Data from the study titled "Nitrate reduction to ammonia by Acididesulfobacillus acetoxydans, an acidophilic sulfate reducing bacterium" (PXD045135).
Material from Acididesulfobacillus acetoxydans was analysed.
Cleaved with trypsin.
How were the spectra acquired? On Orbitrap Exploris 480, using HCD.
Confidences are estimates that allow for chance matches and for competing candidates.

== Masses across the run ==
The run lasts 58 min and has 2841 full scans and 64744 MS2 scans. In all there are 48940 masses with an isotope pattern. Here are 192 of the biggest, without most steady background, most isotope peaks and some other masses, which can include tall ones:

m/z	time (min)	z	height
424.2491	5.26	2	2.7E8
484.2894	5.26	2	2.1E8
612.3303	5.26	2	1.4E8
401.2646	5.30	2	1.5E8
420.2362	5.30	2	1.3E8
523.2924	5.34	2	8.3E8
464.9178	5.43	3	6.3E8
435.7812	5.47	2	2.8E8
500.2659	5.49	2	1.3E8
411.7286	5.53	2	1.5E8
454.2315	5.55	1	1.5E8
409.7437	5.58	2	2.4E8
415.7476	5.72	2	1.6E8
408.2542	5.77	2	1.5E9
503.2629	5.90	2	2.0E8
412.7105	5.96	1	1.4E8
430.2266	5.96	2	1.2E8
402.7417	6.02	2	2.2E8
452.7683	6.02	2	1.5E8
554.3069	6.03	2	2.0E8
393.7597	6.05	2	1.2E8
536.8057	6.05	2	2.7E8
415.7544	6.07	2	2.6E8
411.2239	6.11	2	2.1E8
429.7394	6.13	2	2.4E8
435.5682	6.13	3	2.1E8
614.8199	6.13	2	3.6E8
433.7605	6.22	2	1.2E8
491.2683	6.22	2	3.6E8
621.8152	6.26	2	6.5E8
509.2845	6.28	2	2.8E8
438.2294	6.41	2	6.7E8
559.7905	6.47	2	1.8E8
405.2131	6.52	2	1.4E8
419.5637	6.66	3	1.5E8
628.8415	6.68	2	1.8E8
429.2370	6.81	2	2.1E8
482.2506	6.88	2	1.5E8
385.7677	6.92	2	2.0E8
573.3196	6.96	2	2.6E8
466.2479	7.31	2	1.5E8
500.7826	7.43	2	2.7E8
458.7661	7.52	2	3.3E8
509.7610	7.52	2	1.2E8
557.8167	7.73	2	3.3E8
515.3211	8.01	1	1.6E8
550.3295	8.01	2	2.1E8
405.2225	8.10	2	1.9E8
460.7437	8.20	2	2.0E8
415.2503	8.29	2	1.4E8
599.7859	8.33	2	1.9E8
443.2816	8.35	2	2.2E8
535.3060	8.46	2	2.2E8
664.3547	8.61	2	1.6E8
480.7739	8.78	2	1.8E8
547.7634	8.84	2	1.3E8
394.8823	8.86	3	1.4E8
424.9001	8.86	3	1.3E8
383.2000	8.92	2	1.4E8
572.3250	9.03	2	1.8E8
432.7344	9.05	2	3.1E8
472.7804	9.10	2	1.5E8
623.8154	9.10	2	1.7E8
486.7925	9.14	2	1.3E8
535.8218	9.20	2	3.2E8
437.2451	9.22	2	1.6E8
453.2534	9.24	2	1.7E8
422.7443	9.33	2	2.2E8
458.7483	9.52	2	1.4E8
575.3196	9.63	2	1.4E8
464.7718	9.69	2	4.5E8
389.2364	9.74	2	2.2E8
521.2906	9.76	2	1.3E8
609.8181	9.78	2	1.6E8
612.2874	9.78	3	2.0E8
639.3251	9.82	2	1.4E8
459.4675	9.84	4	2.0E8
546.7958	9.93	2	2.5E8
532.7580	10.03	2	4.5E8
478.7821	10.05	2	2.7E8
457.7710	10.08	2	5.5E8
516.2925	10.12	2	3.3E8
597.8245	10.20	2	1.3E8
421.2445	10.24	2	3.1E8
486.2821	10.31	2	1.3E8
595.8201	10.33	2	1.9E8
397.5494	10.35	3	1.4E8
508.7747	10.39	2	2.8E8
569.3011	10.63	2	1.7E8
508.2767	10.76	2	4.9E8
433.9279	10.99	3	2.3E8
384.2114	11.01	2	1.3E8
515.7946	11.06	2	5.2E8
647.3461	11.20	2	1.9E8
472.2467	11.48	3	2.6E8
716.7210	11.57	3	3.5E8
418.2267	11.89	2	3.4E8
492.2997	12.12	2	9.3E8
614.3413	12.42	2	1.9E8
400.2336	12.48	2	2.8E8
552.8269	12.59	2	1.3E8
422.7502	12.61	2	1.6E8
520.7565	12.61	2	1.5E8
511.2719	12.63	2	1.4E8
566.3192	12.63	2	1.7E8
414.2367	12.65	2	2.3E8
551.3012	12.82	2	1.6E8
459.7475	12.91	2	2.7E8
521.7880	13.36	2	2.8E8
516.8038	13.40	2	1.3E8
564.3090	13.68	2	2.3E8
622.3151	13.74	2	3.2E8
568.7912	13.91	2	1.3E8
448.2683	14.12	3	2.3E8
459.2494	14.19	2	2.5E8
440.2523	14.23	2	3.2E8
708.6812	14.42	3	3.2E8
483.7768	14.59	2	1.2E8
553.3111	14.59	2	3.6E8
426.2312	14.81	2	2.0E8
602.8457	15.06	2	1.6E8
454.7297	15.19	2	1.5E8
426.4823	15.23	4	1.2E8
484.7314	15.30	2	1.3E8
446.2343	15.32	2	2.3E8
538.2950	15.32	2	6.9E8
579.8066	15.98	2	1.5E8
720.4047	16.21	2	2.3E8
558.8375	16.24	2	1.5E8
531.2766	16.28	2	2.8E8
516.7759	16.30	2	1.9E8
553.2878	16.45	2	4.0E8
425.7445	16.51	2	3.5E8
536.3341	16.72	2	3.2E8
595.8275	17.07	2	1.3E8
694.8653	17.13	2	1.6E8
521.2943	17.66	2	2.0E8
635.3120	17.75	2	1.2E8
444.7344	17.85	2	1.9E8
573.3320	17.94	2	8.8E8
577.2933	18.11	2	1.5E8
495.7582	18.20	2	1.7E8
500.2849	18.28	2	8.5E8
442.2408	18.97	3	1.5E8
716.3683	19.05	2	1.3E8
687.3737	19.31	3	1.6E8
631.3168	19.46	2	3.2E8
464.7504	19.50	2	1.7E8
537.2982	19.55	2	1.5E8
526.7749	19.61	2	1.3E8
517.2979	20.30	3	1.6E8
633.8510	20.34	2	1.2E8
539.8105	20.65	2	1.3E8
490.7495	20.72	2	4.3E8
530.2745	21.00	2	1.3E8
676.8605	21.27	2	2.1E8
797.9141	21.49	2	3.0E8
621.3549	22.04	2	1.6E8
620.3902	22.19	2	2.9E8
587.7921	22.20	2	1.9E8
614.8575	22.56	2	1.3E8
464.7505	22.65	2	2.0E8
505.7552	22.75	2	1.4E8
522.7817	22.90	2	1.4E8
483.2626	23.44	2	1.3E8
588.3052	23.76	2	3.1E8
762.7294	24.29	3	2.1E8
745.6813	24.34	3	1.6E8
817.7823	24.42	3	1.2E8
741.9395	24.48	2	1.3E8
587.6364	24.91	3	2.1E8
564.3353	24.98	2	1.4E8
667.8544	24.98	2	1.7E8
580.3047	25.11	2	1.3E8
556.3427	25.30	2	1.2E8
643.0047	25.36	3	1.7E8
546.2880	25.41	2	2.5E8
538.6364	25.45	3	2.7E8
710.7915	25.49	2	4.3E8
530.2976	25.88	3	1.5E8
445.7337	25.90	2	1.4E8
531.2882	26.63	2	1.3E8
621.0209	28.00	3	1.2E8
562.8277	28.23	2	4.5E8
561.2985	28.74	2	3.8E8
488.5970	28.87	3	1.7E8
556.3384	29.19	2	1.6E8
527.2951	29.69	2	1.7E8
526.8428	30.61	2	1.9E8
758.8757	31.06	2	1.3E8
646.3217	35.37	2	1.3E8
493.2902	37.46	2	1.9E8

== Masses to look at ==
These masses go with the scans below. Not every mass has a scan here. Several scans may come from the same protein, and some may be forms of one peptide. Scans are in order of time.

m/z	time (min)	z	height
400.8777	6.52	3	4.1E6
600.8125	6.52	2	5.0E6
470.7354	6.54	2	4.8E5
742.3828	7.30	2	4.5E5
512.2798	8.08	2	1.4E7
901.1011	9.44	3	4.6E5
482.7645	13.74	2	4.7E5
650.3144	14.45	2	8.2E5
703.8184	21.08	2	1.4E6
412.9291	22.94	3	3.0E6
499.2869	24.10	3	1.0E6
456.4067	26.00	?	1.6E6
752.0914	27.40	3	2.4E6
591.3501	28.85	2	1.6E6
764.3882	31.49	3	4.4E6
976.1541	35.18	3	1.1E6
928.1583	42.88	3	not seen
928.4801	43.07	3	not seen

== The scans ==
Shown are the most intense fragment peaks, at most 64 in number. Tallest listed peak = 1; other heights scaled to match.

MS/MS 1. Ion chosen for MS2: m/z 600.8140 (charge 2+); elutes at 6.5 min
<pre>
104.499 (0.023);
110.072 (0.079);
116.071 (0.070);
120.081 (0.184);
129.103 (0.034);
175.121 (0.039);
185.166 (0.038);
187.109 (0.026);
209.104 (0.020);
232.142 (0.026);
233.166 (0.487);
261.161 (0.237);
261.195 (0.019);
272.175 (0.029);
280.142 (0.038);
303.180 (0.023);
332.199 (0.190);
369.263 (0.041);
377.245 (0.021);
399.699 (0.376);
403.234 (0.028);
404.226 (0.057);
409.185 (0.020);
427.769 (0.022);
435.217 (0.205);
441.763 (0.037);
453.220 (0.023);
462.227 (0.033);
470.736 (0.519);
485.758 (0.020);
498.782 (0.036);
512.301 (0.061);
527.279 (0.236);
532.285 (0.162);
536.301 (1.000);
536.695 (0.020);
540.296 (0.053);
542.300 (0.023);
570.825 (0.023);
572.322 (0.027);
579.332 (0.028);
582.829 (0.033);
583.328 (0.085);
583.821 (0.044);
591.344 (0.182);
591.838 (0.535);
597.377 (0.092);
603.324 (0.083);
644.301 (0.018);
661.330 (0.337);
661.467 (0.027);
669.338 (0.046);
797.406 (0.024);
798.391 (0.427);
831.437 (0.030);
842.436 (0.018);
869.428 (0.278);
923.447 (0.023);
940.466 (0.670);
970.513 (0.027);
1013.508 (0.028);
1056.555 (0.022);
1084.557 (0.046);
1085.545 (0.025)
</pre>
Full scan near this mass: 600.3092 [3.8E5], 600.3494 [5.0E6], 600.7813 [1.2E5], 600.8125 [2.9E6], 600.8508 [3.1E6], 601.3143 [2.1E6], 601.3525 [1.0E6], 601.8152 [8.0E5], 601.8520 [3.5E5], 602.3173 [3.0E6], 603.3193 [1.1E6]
Rank 1: FIAAHEQTAGR
Est. probability: 99%
Alternative assignments: -
From: Regulatory protein DeoR (DEACI_0890, A0A8S0W215)
Peak labels: 940.466 y9; 470.736 y9^2; 233.166 a2; 798.391 y7; 399.699 y7^2; 661.330 y6; 869.428 y8; 261.161 b2; 527.279 y10^2; 435.217 y8^2; 332.199 b3; 120.081 imm(F); 532.285 y5; 110.072 imm(H); 512.301 a5; 404.226 y4; 540.296 b5; 669.338 b6; 175.121 y1; 280.142 int. AAH; 462.227 y9-NH3^2; 403.234 b4; 232.142 y2; 797.406 b7; 303.180 y3; 923.447 y9-NH3; 409.185 int. AAHE; 209.104 int. AH; 644.301 y6-NH3
Probable co-eluting peptide: VLRIDRENGK [z=2] - 369.263 b3; 597.377 b5; 603.324 y5; 831.437 y7

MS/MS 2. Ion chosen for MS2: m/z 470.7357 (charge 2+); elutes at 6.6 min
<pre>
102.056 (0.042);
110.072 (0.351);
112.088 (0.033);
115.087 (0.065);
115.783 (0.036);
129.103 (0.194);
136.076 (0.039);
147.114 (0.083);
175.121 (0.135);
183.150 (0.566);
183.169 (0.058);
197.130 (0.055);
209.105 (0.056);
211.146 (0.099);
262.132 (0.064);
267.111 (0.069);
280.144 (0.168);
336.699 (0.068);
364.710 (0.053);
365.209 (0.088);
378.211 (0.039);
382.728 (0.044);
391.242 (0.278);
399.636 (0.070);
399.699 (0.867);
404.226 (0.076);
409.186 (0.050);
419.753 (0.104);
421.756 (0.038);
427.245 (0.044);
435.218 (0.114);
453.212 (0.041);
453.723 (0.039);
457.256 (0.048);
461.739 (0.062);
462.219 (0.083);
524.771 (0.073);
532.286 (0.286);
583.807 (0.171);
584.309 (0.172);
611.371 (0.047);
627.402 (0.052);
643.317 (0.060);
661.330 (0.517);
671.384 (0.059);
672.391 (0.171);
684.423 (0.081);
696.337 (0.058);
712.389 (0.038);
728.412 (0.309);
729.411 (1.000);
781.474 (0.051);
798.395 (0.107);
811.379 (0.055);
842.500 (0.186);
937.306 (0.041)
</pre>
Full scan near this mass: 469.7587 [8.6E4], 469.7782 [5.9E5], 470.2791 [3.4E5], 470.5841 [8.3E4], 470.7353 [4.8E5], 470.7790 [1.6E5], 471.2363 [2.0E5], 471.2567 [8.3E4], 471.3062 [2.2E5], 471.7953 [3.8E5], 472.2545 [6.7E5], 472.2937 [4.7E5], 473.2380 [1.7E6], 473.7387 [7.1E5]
Against scan 1, this peptide measures about 260.16 Da lighter. The two peak together, so the shorter may have broken off the longer in the ion source. The peaks in common include that scan's y1, y4, y5, y6, y7, y7^2 and y8^2. Moved by the same mass: scan 1's b5 to 280.144 (b3 here), b6 to 409.186 (b4 here).
Rank 1: AAHEQTAGR
Est. probability: 99%
Alternative assignments: -
From: Regulatory protein DeoR (DEACI_0890, A0A8S0W215)
Peak labels: 399.699 y7^2; 661.330 y6; 110.072 imm(H); 532.286 y5; 280.144 b3; 175.121 y1; 435.218 y8^2; 798.395 y7; 462.219 parent-NH3^2; 404.226 y4; 115.087 a2; 262.132 b3-H2O; 643.317 y6-H2O; 409.186 b4; 102.056 imm(E); 112.088 imm(R-NH3)

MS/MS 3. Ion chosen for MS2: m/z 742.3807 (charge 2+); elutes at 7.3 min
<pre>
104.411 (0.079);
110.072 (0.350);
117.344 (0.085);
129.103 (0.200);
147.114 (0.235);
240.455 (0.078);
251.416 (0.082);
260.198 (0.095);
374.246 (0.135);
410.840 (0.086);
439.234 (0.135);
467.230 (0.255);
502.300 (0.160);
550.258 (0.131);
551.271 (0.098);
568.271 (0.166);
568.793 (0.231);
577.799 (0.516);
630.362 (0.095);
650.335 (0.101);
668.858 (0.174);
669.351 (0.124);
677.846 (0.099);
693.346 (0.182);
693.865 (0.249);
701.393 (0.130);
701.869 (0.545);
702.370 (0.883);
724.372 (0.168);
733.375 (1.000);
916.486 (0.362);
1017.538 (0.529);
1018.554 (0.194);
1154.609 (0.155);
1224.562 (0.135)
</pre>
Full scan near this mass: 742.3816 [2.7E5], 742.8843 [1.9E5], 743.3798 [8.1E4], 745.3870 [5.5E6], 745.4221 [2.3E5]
Rank 1: ESLHTSQAQGANLK
Est. probability: 99%
Alternative assignments: -
From: BlaR1 peptidase M56 (DEACI_2890, A0A8S0X040)
Peak labels: 733.375 parent-H2O^2; 1017.538 y10; 577.799 y11^2; 916.486 y9; 110.072 imm(H); 467.230 b4; 147.114 y1; 568.793 y11-H2O^2; 129.103 y1-H2O; 668.858 y13-H2O^2; 568.271 b5; 502.300 y5; 1154.609 y11; 374.246 y3; 439.234 a4; 1224.562 b12; 550.258 b5-H2O; 701.393 y7; 669.351 y13-NH3^2; 677.846 y13^2; 630.362 y6; 260.198 y2

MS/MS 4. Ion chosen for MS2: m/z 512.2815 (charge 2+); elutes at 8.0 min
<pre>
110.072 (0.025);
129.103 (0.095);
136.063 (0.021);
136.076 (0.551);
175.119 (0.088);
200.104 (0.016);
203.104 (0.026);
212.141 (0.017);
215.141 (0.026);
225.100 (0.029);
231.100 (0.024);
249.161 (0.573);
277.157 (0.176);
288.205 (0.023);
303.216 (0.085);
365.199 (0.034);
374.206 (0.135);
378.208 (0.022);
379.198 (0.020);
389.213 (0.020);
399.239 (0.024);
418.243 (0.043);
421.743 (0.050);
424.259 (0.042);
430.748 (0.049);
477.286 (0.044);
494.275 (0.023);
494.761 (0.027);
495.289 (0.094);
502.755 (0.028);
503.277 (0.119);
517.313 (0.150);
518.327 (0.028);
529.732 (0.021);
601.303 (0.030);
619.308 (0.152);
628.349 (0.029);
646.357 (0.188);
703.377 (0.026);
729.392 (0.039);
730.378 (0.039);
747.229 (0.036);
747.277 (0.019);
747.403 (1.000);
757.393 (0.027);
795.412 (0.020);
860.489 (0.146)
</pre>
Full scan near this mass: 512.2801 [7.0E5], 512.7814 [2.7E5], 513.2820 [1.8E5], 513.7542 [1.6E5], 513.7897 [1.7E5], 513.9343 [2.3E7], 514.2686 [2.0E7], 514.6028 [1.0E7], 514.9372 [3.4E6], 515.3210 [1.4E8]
Rank 1: YLTEVDRK
Est. probability: 99%
Alternative assignments: -
From: Redox-sensing transcriptional repressor Rex (rex, A0A8S0WKK6)
Peak labels: 747.403 y6; 249.161 a2; 136.076 imm(Y); 646.357 y5; 277.157 b2; 517.313 y4; 860.489 y7; 374.206 y6^2; 503.277 parent-H2O^2; 129.103 y1-H2O; 303.216 y2; 421.743 y7-H2O^2; 430.748 y7^2; 418.243 y3; 729.392 y6-H2O; 730.378 y6-NH3; 365.199 y6-H2O^2; 628.349 y5-H2O; 203.104 int. TE-CO; 215.141 int. LT; 231.100 int. TE; 378.208 b3

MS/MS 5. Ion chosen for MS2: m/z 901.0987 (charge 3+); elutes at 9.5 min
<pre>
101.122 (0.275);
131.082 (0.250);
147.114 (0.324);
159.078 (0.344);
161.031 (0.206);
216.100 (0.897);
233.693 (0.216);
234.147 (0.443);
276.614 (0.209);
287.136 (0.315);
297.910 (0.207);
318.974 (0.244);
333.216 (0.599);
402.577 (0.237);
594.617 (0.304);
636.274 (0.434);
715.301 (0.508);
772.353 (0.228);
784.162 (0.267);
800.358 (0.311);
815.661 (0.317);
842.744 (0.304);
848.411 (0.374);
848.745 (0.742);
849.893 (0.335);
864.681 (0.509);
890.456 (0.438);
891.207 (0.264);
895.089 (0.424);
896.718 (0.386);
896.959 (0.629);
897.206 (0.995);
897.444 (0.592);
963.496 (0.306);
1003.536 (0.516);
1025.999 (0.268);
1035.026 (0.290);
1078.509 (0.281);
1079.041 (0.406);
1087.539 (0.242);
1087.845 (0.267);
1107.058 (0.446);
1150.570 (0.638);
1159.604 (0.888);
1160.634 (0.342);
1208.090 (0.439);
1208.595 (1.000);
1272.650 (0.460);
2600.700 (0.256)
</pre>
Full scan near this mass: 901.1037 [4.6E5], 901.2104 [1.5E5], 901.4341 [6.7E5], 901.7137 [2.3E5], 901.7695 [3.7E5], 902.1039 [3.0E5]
Rank 1: SAGADSGSGSGKDGHSALGVNTQNNVVSK
Est. probability: 99%
Alternative assignments: -
From: BlaR1 peptidase M56 (DEACI_2890, A0A8S0X040)
Peak labels: 1208.595 y25^2 13C; 216.100 b3; 1159.604 y11; 848.745 y27^3 13C; 1150.570 y24^2; 333.216 y3; 1003.536 y9; 715.301 b17^2; 1107.058 y23^2; 234.147 y2; 1208.090 y25^2; 636.274 b15^2; 895.089 parent-H2O^3; 848.411 y27^3; 159.078 b2; 849.893 b20^2; 147.114 y1; 287.136 b4; 800.358 b19^2; 1035.026 y21^2; 131.082 a2

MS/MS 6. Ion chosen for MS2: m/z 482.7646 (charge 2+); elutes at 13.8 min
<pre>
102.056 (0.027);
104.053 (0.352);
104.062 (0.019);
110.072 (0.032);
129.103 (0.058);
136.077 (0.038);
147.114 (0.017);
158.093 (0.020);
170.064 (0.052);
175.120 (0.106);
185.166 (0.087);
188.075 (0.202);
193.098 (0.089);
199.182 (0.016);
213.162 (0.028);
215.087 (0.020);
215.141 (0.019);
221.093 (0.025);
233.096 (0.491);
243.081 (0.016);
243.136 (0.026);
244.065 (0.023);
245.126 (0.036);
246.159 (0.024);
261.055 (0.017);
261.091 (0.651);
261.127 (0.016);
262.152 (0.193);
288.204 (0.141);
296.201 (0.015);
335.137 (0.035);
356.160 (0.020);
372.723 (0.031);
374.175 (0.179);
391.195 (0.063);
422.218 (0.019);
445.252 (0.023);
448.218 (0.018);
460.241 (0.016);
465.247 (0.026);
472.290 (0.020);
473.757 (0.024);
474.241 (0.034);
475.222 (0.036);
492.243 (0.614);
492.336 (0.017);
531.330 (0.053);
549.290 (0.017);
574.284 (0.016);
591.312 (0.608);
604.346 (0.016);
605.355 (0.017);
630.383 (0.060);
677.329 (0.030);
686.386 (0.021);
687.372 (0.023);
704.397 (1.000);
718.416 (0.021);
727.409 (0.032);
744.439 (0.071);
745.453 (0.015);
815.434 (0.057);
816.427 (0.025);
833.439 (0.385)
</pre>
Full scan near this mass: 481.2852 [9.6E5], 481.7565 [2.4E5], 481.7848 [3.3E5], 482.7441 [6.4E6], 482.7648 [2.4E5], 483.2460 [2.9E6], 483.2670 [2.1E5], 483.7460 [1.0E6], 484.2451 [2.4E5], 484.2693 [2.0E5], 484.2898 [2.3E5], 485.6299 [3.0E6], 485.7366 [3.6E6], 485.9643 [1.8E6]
Rank 1: GYNVKDLR
Est. probability: 65%
Alternative assignments: -
From: Redox-sensing transcriptional repressor Rex (rex, A0A8S0WKK6), if the peptide is right
Peak labels: 288.204 y2; 175.120 y1; 193.098 a2; 744.439 y6; 531.330 y4; 136.077 imm(Y); 335.137 b3; 727.409 y6-NH3; 372.723 y6^2; 677.329 b6; 221.093 b2; 473.757 parent-H2O^2; 445.252 y7-H2O^2; 158.093 y1-NH3

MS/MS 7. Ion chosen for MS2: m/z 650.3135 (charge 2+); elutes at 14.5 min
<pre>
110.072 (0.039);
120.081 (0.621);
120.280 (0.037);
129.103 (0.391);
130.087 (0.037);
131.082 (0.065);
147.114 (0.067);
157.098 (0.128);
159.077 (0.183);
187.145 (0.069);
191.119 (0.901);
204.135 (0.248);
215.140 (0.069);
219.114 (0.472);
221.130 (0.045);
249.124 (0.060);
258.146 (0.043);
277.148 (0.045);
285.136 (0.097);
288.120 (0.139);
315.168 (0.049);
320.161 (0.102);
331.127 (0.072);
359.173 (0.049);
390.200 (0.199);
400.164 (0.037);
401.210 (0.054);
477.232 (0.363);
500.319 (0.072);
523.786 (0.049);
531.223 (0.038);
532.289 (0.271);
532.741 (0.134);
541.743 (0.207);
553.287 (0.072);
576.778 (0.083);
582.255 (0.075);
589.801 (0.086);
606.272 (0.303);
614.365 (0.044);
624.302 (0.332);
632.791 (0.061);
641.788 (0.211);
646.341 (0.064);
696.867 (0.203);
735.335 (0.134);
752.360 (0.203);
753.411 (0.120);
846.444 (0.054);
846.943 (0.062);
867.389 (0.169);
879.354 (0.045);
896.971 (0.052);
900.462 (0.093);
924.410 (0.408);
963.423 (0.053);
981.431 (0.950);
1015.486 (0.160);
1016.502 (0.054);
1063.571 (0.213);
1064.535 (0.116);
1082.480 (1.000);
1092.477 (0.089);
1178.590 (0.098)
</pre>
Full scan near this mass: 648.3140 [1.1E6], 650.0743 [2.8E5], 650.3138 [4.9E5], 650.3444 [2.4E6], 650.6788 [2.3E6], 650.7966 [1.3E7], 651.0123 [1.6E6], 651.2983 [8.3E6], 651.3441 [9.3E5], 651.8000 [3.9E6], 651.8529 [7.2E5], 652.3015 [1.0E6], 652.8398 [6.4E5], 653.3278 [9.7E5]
Rank 1: FHDYYATVQR
Est. probability: 90%
Alternative assignments: -
From: Regulatory protein DeoR (DEACI_0890, A0A8S0W215)
Peak labels: 120.081 imm(F); 1015.486 y8; 285.136 b2; 900.462 y7; 576.778 y9^2; 110.072 imm(H); 400.164 b3
Probable co-eluting peptide: AFTGGDQFSGEGK [z=2] - 147.114 y1; 204.135 y2; 219.114 b2; 320.161 b3; 390.200 y4; 477.232 y5; 624.302 y6; 752.360 y7; 867.389 y8; 924.410 y9; 981.431 y10; 1082.480 y11

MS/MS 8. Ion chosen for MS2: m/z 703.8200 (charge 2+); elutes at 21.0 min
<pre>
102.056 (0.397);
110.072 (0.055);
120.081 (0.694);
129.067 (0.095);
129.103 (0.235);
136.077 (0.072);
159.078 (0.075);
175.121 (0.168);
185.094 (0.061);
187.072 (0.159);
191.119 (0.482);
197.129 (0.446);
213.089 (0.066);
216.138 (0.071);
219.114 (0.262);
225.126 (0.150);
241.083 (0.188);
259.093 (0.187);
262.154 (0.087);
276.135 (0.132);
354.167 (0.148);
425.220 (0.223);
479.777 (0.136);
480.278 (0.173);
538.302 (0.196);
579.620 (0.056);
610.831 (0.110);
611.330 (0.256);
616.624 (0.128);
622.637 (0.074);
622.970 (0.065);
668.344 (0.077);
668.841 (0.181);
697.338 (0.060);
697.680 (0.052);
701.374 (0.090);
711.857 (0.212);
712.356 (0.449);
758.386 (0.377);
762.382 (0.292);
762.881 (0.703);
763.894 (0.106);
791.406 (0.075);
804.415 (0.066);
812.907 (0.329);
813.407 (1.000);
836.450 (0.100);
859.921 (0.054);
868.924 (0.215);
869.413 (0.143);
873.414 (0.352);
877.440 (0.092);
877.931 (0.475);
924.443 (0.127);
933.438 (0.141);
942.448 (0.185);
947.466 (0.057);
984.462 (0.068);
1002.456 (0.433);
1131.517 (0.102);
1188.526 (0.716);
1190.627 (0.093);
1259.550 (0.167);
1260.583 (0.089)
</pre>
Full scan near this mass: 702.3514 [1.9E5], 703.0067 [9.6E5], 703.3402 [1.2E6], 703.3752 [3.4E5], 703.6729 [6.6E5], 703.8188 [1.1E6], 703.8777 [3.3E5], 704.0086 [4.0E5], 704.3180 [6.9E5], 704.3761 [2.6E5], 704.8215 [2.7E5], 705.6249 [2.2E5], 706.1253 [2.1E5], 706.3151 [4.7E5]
Rank 1: FAGEEDGYIYSR
Est. probability: 99%
Alternative assignments: -
From: L-methionine gamma-lyase (DEACI_1066, A0A8S0VW61)
Peak labels: 1188.526 y10; 120.081 imm(F); 191.119 a2; 1002.456 y8; 102.056 imm(E); 758.386 y6; 873.414 y7; 219.114 b2; 425.220 y3; 538.302 y4; 175.121 y1; 1259.550 y11; 276.135 b3; 1131.517 y9; 701.374 y5; 262.154 y2; 136.077 imm(Y); 984.462 y8-H2O

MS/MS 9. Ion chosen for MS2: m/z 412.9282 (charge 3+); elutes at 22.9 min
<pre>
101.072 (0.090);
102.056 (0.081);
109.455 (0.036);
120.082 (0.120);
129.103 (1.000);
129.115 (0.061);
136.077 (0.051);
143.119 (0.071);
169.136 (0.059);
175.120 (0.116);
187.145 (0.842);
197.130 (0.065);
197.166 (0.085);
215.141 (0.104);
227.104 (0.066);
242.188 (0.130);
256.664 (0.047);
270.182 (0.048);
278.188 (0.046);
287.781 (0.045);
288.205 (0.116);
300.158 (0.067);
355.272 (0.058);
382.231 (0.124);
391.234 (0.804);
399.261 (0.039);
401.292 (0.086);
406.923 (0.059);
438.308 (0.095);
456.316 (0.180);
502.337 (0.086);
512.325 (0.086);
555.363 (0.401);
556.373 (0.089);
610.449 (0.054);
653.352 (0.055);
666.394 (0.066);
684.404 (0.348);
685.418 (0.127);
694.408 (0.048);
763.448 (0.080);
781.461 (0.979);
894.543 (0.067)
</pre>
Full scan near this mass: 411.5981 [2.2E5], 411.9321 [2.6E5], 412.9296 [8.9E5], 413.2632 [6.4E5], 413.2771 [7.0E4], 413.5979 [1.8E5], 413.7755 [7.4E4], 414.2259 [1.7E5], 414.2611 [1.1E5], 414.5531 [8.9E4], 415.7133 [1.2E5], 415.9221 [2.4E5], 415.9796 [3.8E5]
Rank 1: TLKIPEAT[Dehydrated]IIR
Est. probability: 55%
Alternative assignments: TLKIPE[Dehydrated]ATIIR, probability 10%
Localization is not certain.
From: Redox-sensing transcriptional repressor Rex (rex, A0A8S0WKK6), if the peptide is right
Peak labels for the first candidate: 781.461 y7; 187.145 a2; 391.234 y7^2; 555.363 y5; 684.404 y6; 456.316 b4; 242.188 int. LK; 382.231 y7-H2O^2; 288.205 y2; 175.120 y1; 215.141 b2; 438.308 b4-H2O; 401.292 y3; 102.056 imm(E); 763.448 y7-H2O; 894.543 y8; 227.104 int. PE; 666.394 y6-H2O; 197.130 b2-H2O; 129.115 imm(R); 406.923 parent-H2O^3; 355.272 int. LKI; 278.188 y5^2

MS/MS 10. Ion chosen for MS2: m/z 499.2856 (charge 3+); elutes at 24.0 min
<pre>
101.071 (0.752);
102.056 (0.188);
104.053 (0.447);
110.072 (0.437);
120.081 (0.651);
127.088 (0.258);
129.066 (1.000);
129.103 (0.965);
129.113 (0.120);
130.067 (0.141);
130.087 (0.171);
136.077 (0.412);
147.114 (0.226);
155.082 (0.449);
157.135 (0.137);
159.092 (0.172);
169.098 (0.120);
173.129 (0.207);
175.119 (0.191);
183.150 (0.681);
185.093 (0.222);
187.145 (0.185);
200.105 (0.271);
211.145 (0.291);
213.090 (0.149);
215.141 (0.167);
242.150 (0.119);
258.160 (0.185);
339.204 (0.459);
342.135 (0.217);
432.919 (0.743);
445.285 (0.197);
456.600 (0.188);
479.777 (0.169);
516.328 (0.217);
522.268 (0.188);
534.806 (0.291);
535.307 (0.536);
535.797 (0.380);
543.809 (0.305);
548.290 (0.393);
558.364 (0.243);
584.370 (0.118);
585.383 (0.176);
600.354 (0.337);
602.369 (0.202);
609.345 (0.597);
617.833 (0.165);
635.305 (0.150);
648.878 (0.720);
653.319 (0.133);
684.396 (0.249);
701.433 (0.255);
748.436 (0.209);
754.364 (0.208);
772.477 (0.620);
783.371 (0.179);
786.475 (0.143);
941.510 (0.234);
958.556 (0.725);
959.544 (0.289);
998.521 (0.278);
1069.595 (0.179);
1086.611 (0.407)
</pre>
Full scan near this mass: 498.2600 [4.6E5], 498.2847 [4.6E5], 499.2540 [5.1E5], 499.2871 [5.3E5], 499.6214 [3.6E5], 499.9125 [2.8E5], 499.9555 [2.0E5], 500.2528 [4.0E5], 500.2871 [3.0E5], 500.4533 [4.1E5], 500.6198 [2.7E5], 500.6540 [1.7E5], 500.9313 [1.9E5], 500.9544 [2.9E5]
Rank 1: GAAPIQWAVIRGEK
Est. probability: 99%
Alternative assignments: -
From: Methionyl-tRNA formyltransferase (fmt, A0A8S0X0T5)
Peak labels: 129.066 b2; 129.103 y1-H2O; 101.071 a2; 432.919 y11^3; 958.556 y8; 648.878 y11^2; 772.477 y7; 535.307 y9-NH3^2; 339.204 int. PIQ; 1086.611 y9; 600.354 y10^2; 543.809 y9^2; 534.806 y9-H2O^2; 200.105 b3; 701.433 y6; 684.396 y12^2; 941.510 y8-NH3; 147.114 y1; 602.369 y5; 102.056 imm(E); 456.600 y12^3; 1069.595 y9-NH3; 159.092 imm(W); 130.087 y1-NH3; 479.777 y8^2; 130.067 y2-NH3^2; 129.113 imm(R)

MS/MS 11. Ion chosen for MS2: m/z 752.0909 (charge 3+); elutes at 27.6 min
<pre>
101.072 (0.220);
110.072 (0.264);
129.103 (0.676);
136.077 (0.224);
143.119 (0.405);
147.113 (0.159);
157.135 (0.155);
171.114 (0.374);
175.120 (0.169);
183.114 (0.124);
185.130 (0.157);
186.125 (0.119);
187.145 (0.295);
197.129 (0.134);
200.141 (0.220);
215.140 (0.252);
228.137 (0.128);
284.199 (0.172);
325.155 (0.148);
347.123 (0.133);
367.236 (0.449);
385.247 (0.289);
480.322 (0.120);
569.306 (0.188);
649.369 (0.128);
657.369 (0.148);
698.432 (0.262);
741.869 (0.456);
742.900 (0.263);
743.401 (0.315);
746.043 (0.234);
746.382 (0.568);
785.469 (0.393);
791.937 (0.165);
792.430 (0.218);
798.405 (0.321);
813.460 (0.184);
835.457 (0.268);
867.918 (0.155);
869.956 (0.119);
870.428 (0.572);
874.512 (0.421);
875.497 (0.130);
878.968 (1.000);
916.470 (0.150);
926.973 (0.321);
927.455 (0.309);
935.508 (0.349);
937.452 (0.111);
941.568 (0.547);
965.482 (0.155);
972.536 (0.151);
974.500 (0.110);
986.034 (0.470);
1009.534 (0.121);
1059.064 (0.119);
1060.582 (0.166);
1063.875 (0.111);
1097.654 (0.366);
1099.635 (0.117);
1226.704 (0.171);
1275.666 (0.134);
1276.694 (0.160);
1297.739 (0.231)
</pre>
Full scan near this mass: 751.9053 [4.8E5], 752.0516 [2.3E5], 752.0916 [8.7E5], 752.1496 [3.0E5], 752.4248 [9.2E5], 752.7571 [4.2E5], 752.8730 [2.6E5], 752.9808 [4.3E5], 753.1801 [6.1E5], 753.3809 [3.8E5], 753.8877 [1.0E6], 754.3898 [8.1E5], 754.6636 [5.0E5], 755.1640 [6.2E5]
Rank 1: GIITISSGDIAEGVGVSPAQVRK
Est. probability: 99%
Alternative assignments: -
From: Redox-sensing transcriptional repressor Rex (rex, A0A8S0WKK6)
Peak labels: 878.968 y18^2; 129.103 y1-H2O; 941.568 y9; 986.034 y20^2; 367.236 b4-H2O; 143.119 a2; 785.469 y7; 171.114 b2; 1097.654 y11; 935.508 y19^2; 385.247 b4; 835.457 y17^2; 698.432 y6; 1297.739 y13; 101.072 imm(Q); 284.199 b3; 1226.704 y12; 791.937 y16^2; 147.113 y1; 347.123 int. SSGD; 649.369 y13^2; 480.322 b5-H2O; 869.956 y18-H2O^2

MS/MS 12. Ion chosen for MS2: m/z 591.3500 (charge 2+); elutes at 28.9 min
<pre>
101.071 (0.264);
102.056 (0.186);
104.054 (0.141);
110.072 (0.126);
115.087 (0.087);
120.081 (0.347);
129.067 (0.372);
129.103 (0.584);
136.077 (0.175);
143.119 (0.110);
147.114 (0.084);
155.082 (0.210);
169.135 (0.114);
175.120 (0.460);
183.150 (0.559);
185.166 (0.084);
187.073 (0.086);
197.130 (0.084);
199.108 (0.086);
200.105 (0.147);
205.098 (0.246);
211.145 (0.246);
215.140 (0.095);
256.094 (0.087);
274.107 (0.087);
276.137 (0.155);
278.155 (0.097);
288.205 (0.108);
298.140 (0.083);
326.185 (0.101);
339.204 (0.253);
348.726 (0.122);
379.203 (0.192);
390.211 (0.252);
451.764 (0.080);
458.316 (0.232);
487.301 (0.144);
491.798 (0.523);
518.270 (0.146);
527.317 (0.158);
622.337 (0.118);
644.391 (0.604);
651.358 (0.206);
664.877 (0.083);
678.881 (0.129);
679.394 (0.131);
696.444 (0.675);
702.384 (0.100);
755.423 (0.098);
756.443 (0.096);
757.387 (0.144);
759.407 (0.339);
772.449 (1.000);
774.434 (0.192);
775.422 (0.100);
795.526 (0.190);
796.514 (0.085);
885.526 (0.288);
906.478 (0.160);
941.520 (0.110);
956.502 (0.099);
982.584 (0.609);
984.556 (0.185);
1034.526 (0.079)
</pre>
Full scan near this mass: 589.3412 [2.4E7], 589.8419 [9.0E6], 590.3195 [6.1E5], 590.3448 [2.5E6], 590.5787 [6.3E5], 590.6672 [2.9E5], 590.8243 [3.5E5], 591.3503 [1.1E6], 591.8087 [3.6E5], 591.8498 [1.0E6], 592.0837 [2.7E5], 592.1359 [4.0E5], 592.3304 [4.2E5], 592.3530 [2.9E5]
Compared with scan 10, the neutral mass is about 314.15 Da lighter. The peaks in common include scan 10's b2 and b3. Shifted by that mass, divided by the ion's charge: scan 10's y7 to 458.316 (y4 here), y8 to 644.391 (y5 here), y9 to 772.449 (y6 here), y11^2 to 491.798 (y8^2 here), y12^2 to 527.317 (y9^2 here).
Rank 1: GAAPIQWAVIR
Est. probability: 99%
Alternative assignments: -
From: Methionyl-tRNA formyltransferase (fmt, A0A8S0X0T5)
Peak labels: 772.449 y6; 982.584 y8; 644.391 y5; 491.798 y8^2; 175.120 y1; 129.067 b2; 101.071 a2; 339.204 int. PIQ; 458.316 y4; 527.317 y9^2; 200.105 b3; 288.205 y2; 755.423 y6-NH3
Probable co-eluting peptide: FGAFGADVLER [z=2] - 205.098 b2; 276.137 b3; 702.384 y6; 759.407 y7; 906.478 y8; 1034.526 y10

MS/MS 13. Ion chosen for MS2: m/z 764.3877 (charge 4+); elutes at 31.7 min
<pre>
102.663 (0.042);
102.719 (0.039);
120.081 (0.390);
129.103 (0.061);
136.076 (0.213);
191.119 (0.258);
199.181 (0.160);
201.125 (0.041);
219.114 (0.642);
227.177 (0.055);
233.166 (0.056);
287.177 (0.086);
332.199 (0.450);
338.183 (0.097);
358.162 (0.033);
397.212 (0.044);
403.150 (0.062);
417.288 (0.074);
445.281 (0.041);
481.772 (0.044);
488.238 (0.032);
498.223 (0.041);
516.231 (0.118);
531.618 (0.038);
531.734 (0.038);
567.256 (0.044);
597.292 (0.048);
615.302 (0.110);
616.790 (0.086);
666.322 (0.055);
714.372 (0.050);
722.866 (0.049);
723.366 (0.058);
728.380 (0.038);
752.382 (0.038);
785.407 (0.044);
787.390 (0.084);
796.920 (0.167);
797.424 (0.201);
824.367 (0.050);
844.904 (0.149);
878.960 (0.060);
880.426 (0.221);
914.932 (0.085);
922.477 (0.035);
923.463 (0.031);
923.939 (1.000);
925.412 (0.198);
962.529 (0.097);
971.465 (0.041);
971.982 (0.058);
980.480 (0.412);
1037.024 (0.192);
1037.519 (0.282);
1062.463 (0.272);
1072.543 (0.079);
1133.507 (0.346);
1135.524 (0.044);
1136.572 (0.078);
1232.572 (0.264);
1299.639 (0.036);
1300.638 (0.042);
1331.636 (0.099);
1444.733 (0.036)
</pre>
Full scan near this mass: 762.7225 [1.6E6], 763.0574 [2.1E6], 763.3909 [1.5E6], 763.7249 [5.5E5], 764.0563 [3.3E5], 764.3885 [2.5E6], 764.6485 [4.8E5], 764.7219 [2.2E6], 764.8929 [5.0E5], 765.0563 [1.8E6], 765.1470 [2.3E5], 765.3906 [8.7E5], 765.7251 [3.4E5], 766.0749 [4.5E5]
Rank 1: FLEGHPAVEGVYYPGLESFPQYDLAKK
Est. probability: 90%
Alternative assignments: -
From: L-methionine gamma-lyase (DEACI_1066, A0A8S0VW61)
Peak labels: 980.480 b9; 120.081 imm(F); 1037.519 b10; 1232.572 b22-NH3^2; 136.076 imm(Y); 797.424 y14^2 13C; 796.920 y14^2; 962.529 y8; 1136.572 b11; 129.103 y1-H2O; 233.166 a2; 481.772 y8^2; 397.212 int. PAVE; 1300.638 b12 13C; 531.618 y14^3; 752.382 b7; 1299.639 b12
Probable co-eluting peptide: FALISADELVVAHTNENEYR [z=3] - 219.114 b2; 332.199 b3; 338.183 y2; 445.281 b4; 1062.463 y8; 1331.636 y11

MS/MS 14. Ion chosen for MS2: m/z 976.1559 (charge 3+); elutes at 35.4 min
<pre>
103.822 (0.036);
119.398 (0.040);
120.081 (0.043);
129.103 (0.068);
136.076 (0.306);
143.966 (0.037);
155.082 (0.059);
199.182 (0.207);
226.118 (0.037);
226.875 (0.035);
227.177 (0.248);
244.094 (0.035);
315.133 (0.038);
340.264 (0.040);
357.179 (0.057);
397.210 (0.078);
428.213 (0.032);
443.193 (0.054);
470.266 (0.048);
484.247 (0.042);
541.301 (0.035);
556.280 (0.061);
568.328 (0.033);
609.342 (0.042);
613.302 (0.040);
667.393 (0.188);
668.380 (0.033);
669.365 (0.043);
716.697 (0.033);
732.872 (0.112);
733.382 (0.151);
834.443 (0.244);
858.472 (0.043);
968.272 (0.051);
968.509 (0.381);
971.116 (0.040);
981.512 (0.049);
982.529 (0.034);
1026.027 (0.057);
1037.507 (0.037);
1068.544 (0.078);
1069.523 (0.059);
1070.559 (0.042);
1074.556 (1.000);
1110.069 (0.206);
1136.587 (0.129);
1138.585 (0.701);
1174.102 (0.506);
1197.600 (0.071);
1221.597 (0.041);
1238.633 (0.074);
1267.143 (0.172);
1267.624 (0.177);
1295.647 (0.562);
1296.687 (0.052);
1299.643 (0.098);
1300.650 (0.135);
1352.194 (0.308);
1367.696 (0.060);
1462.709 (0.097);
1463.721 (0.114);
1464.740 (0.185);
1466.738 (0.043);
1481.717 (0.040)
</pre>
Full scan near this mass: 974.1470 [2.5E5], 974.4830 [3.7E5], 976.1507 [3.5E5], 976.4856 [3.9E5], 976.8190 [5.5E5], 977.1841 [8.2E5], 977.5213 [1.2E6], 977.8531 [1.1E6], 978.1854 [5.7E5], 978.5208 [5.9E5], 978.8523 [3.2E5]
Against scan 13, this peptide measures about 128.08 Da lighter. The peaks in common include that scan's b10, b11 and b12. Shifted by that mass, divided by the ion's charge: that scan's y8 to 834.443 (y7 here), y14^2 to 732.872 (y13^2 here).
Rank 1: FLEGHPAVEGVYYPGLESFPQYDLAK
Est. probability: 90%
Alternative assignments: -
From: L-methionine gamma-lyase (DEACI_1066, A0A8S0VW61)
Peak labels: 136.076 imm(Y); 834.443 y7; 1464.740 y13; 1300.650 b12 13C; 1136.587 b11; 1463.721 parent^2; 732.872 y13^2; 1299.643 b12; 1462.709 b13; 1068.544 y9; 1197.600 y10; 129.103 y1-H2O; 1367.696 y12; 981.512 y8; 120.081 imm(F); 1037.507 b10

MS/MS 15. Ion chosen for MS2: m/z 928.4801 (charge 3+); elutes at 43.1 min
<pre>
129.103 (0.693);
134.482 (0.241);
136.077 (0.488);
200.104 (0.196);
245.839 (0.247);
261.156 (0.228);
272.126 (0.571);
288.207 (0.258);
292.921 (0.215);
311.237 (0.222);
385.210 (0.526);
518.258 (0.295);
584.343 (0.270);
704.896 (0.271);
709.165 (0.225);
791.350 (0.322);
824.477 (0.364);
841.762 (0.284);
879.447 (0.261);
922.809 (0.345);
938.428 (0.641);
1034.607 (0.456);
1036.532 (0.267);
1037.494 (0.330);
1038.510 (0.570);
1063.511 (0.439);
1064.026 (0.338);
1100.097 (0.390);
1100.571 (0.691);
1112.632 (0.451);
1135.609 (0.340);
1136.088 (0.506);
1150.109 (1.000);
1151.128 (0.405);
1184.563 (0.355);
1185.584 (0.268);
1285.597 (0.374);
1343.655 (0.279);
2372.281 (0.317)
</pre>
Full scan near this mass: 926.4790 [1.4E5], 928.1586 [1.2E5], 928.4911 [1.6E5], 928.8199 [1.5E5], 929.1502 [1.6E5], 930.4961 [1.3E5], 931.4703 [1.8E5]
Rank 1: KNPAGALATPIYQTATFVFDSAEQGGK isolated at M+1
Est. probability: 90%
Alternative assignments: -
From: L-methionine gamma-lyase (DEACI_1066, A0A8S0VW61)
Peak labels: 129.103 y1-H2O; 938.428 y9; 136.077 imm(Y); 1034.607 b11; 1285.597 y12; 824.477 b9; 1184.563 y11; 1037.494 y10; 791.350 y8; 518.258 y5; 704.896 b14-H2O^2; 261.156 y3; 200.104 int. AGA

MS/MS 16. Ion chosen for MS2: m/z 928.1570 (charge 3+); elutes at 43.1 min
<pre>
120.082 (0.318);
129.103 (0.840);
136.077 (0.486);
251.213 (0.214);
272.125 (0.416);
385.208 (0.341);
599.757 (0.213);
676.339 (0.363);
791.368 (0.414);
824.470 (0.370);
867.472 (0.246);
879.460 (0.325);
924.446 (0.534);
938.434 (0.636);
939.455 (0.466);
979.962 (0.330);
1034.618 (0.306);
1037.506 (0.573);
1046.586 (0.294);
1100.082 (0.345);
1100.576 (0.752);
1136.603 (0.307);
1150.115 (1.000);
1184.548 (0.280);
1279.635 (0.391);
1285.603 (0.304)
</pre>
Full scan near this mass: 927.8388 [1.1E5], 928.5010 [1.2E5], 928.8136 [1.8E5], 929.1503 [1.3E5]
Rank 1: KNPAGALATPIYQTATFVFDSAEQGGK
Est. probability: 90%
Alternative assignments: -
From: L-methionine gamma-lyase (DEACI_1066, A0A8S0VW61)
Peak labels: 129.103 y1-H2O; 938.434 y9; 1037.506 y10; 136.077 imm(Y); 791.368 y8; 824.470 b9; 676.339 y7; 979.962 y18^2; 120.082 imm(F); 1034.618 b11; 1285.603 y12; 1184.548 y11

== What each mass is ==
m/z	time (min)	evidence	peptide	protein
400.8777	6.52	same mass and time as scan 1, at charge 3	FIAAHEQTAGR	Regulatory protein DeoR (A0A8S0W215)
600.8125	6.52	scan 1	FIAAHEQTAGR	Regulatory protein DeoR (A0A8S0W215)
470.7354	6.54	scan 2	AAHEQTAGR	Regulatory protein DeoR (A0A8S0W215)
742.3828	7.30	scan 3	ESLHTSQAQGANLK	BlaR1 peptidase M56 (A0A8S0X040)
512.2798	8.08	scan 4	YLTEVDRK	rex
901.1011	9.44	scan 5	SAGADSGSGSGKDGHSALGVNTQNNVVSK	BlaR1 peptidase M56 (A0A8S0X040)
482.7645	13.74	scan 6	GYNVKDLR (uncertain)	rex, if the peptide is right
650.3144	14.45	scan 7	FHDYYATVQR	Regulatory protein DeoR (A0A8S0W215)
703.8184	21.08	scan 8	FAGEEDGYIYSR	L-methionine gamma-lyase (A0A8S0VW61)
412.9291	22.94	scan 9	TLKIPEAT[Dehydrated]IIR (uncertain)	rex, if the peptide is right
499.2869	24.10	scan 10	GAAPIQWAVIRGEK	fmt
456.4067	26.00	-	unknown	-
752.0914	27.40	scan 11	GIITISSGDIAEGVGVSPAQVRK	rex
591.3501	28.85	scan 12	GAAPIQWAVIR	fmt
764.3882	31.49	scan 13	FLEGHPAVEGVYYPGLESFPQYDLAKK	L-methionine gamma-lyase (A0A8S0VW61)
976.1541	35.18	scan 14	FLEGHPAVEGVYYPGLESFPQYDLAK	L-methionine gamma-lyase (A0A8S0VW61)
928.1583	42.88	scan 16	KNPAGALATPIYQTATFVFDSAEQGGK	L-methionine gamma-lyase (A0A8S0VW61)
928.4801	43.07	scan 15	KNPAGALATPIYQTATFVFDSAEQGGK isolated at M+1	L-methionine gamma-lyase (A0A8S0VW61)

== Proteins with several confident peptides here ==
- Scans 1, 2 and 7: 3 peptides of Regulatory protein DeoR (DEACI_0890, A0A8S0W215). These scans cover residues 85-95 and 314-323 of its 391 residues.
- Scans 3 and 5: 2 peptides of BlaR1 peptidase M56 (DEACI_2890, A0A8S0X040). These scans cover residues 389-431 of its 674 residues.
- Scans 4 and 11: 2 peptides of Redox-sensing transcriptional repressor Rex (rex, A0A8S0WKK6). These scans cover residues 49-79 of its 239 residues. Scans 6 and 9 may belong here too.
- Scans 8, 13, 14, 15 and 16: 4 peptides of L-methionine gamma-lyase (DEACI_1066, A0A8S0VW61). These scans cover residues 20-46, 48-59 and 278-304 of its 398 residues.
- Scans 10 and 12: 2 peptides of Methionyl-tRNA formyltransferase (fmt, A0A8S0X0T5). These scans cover residues 116-129 of its 381 residues.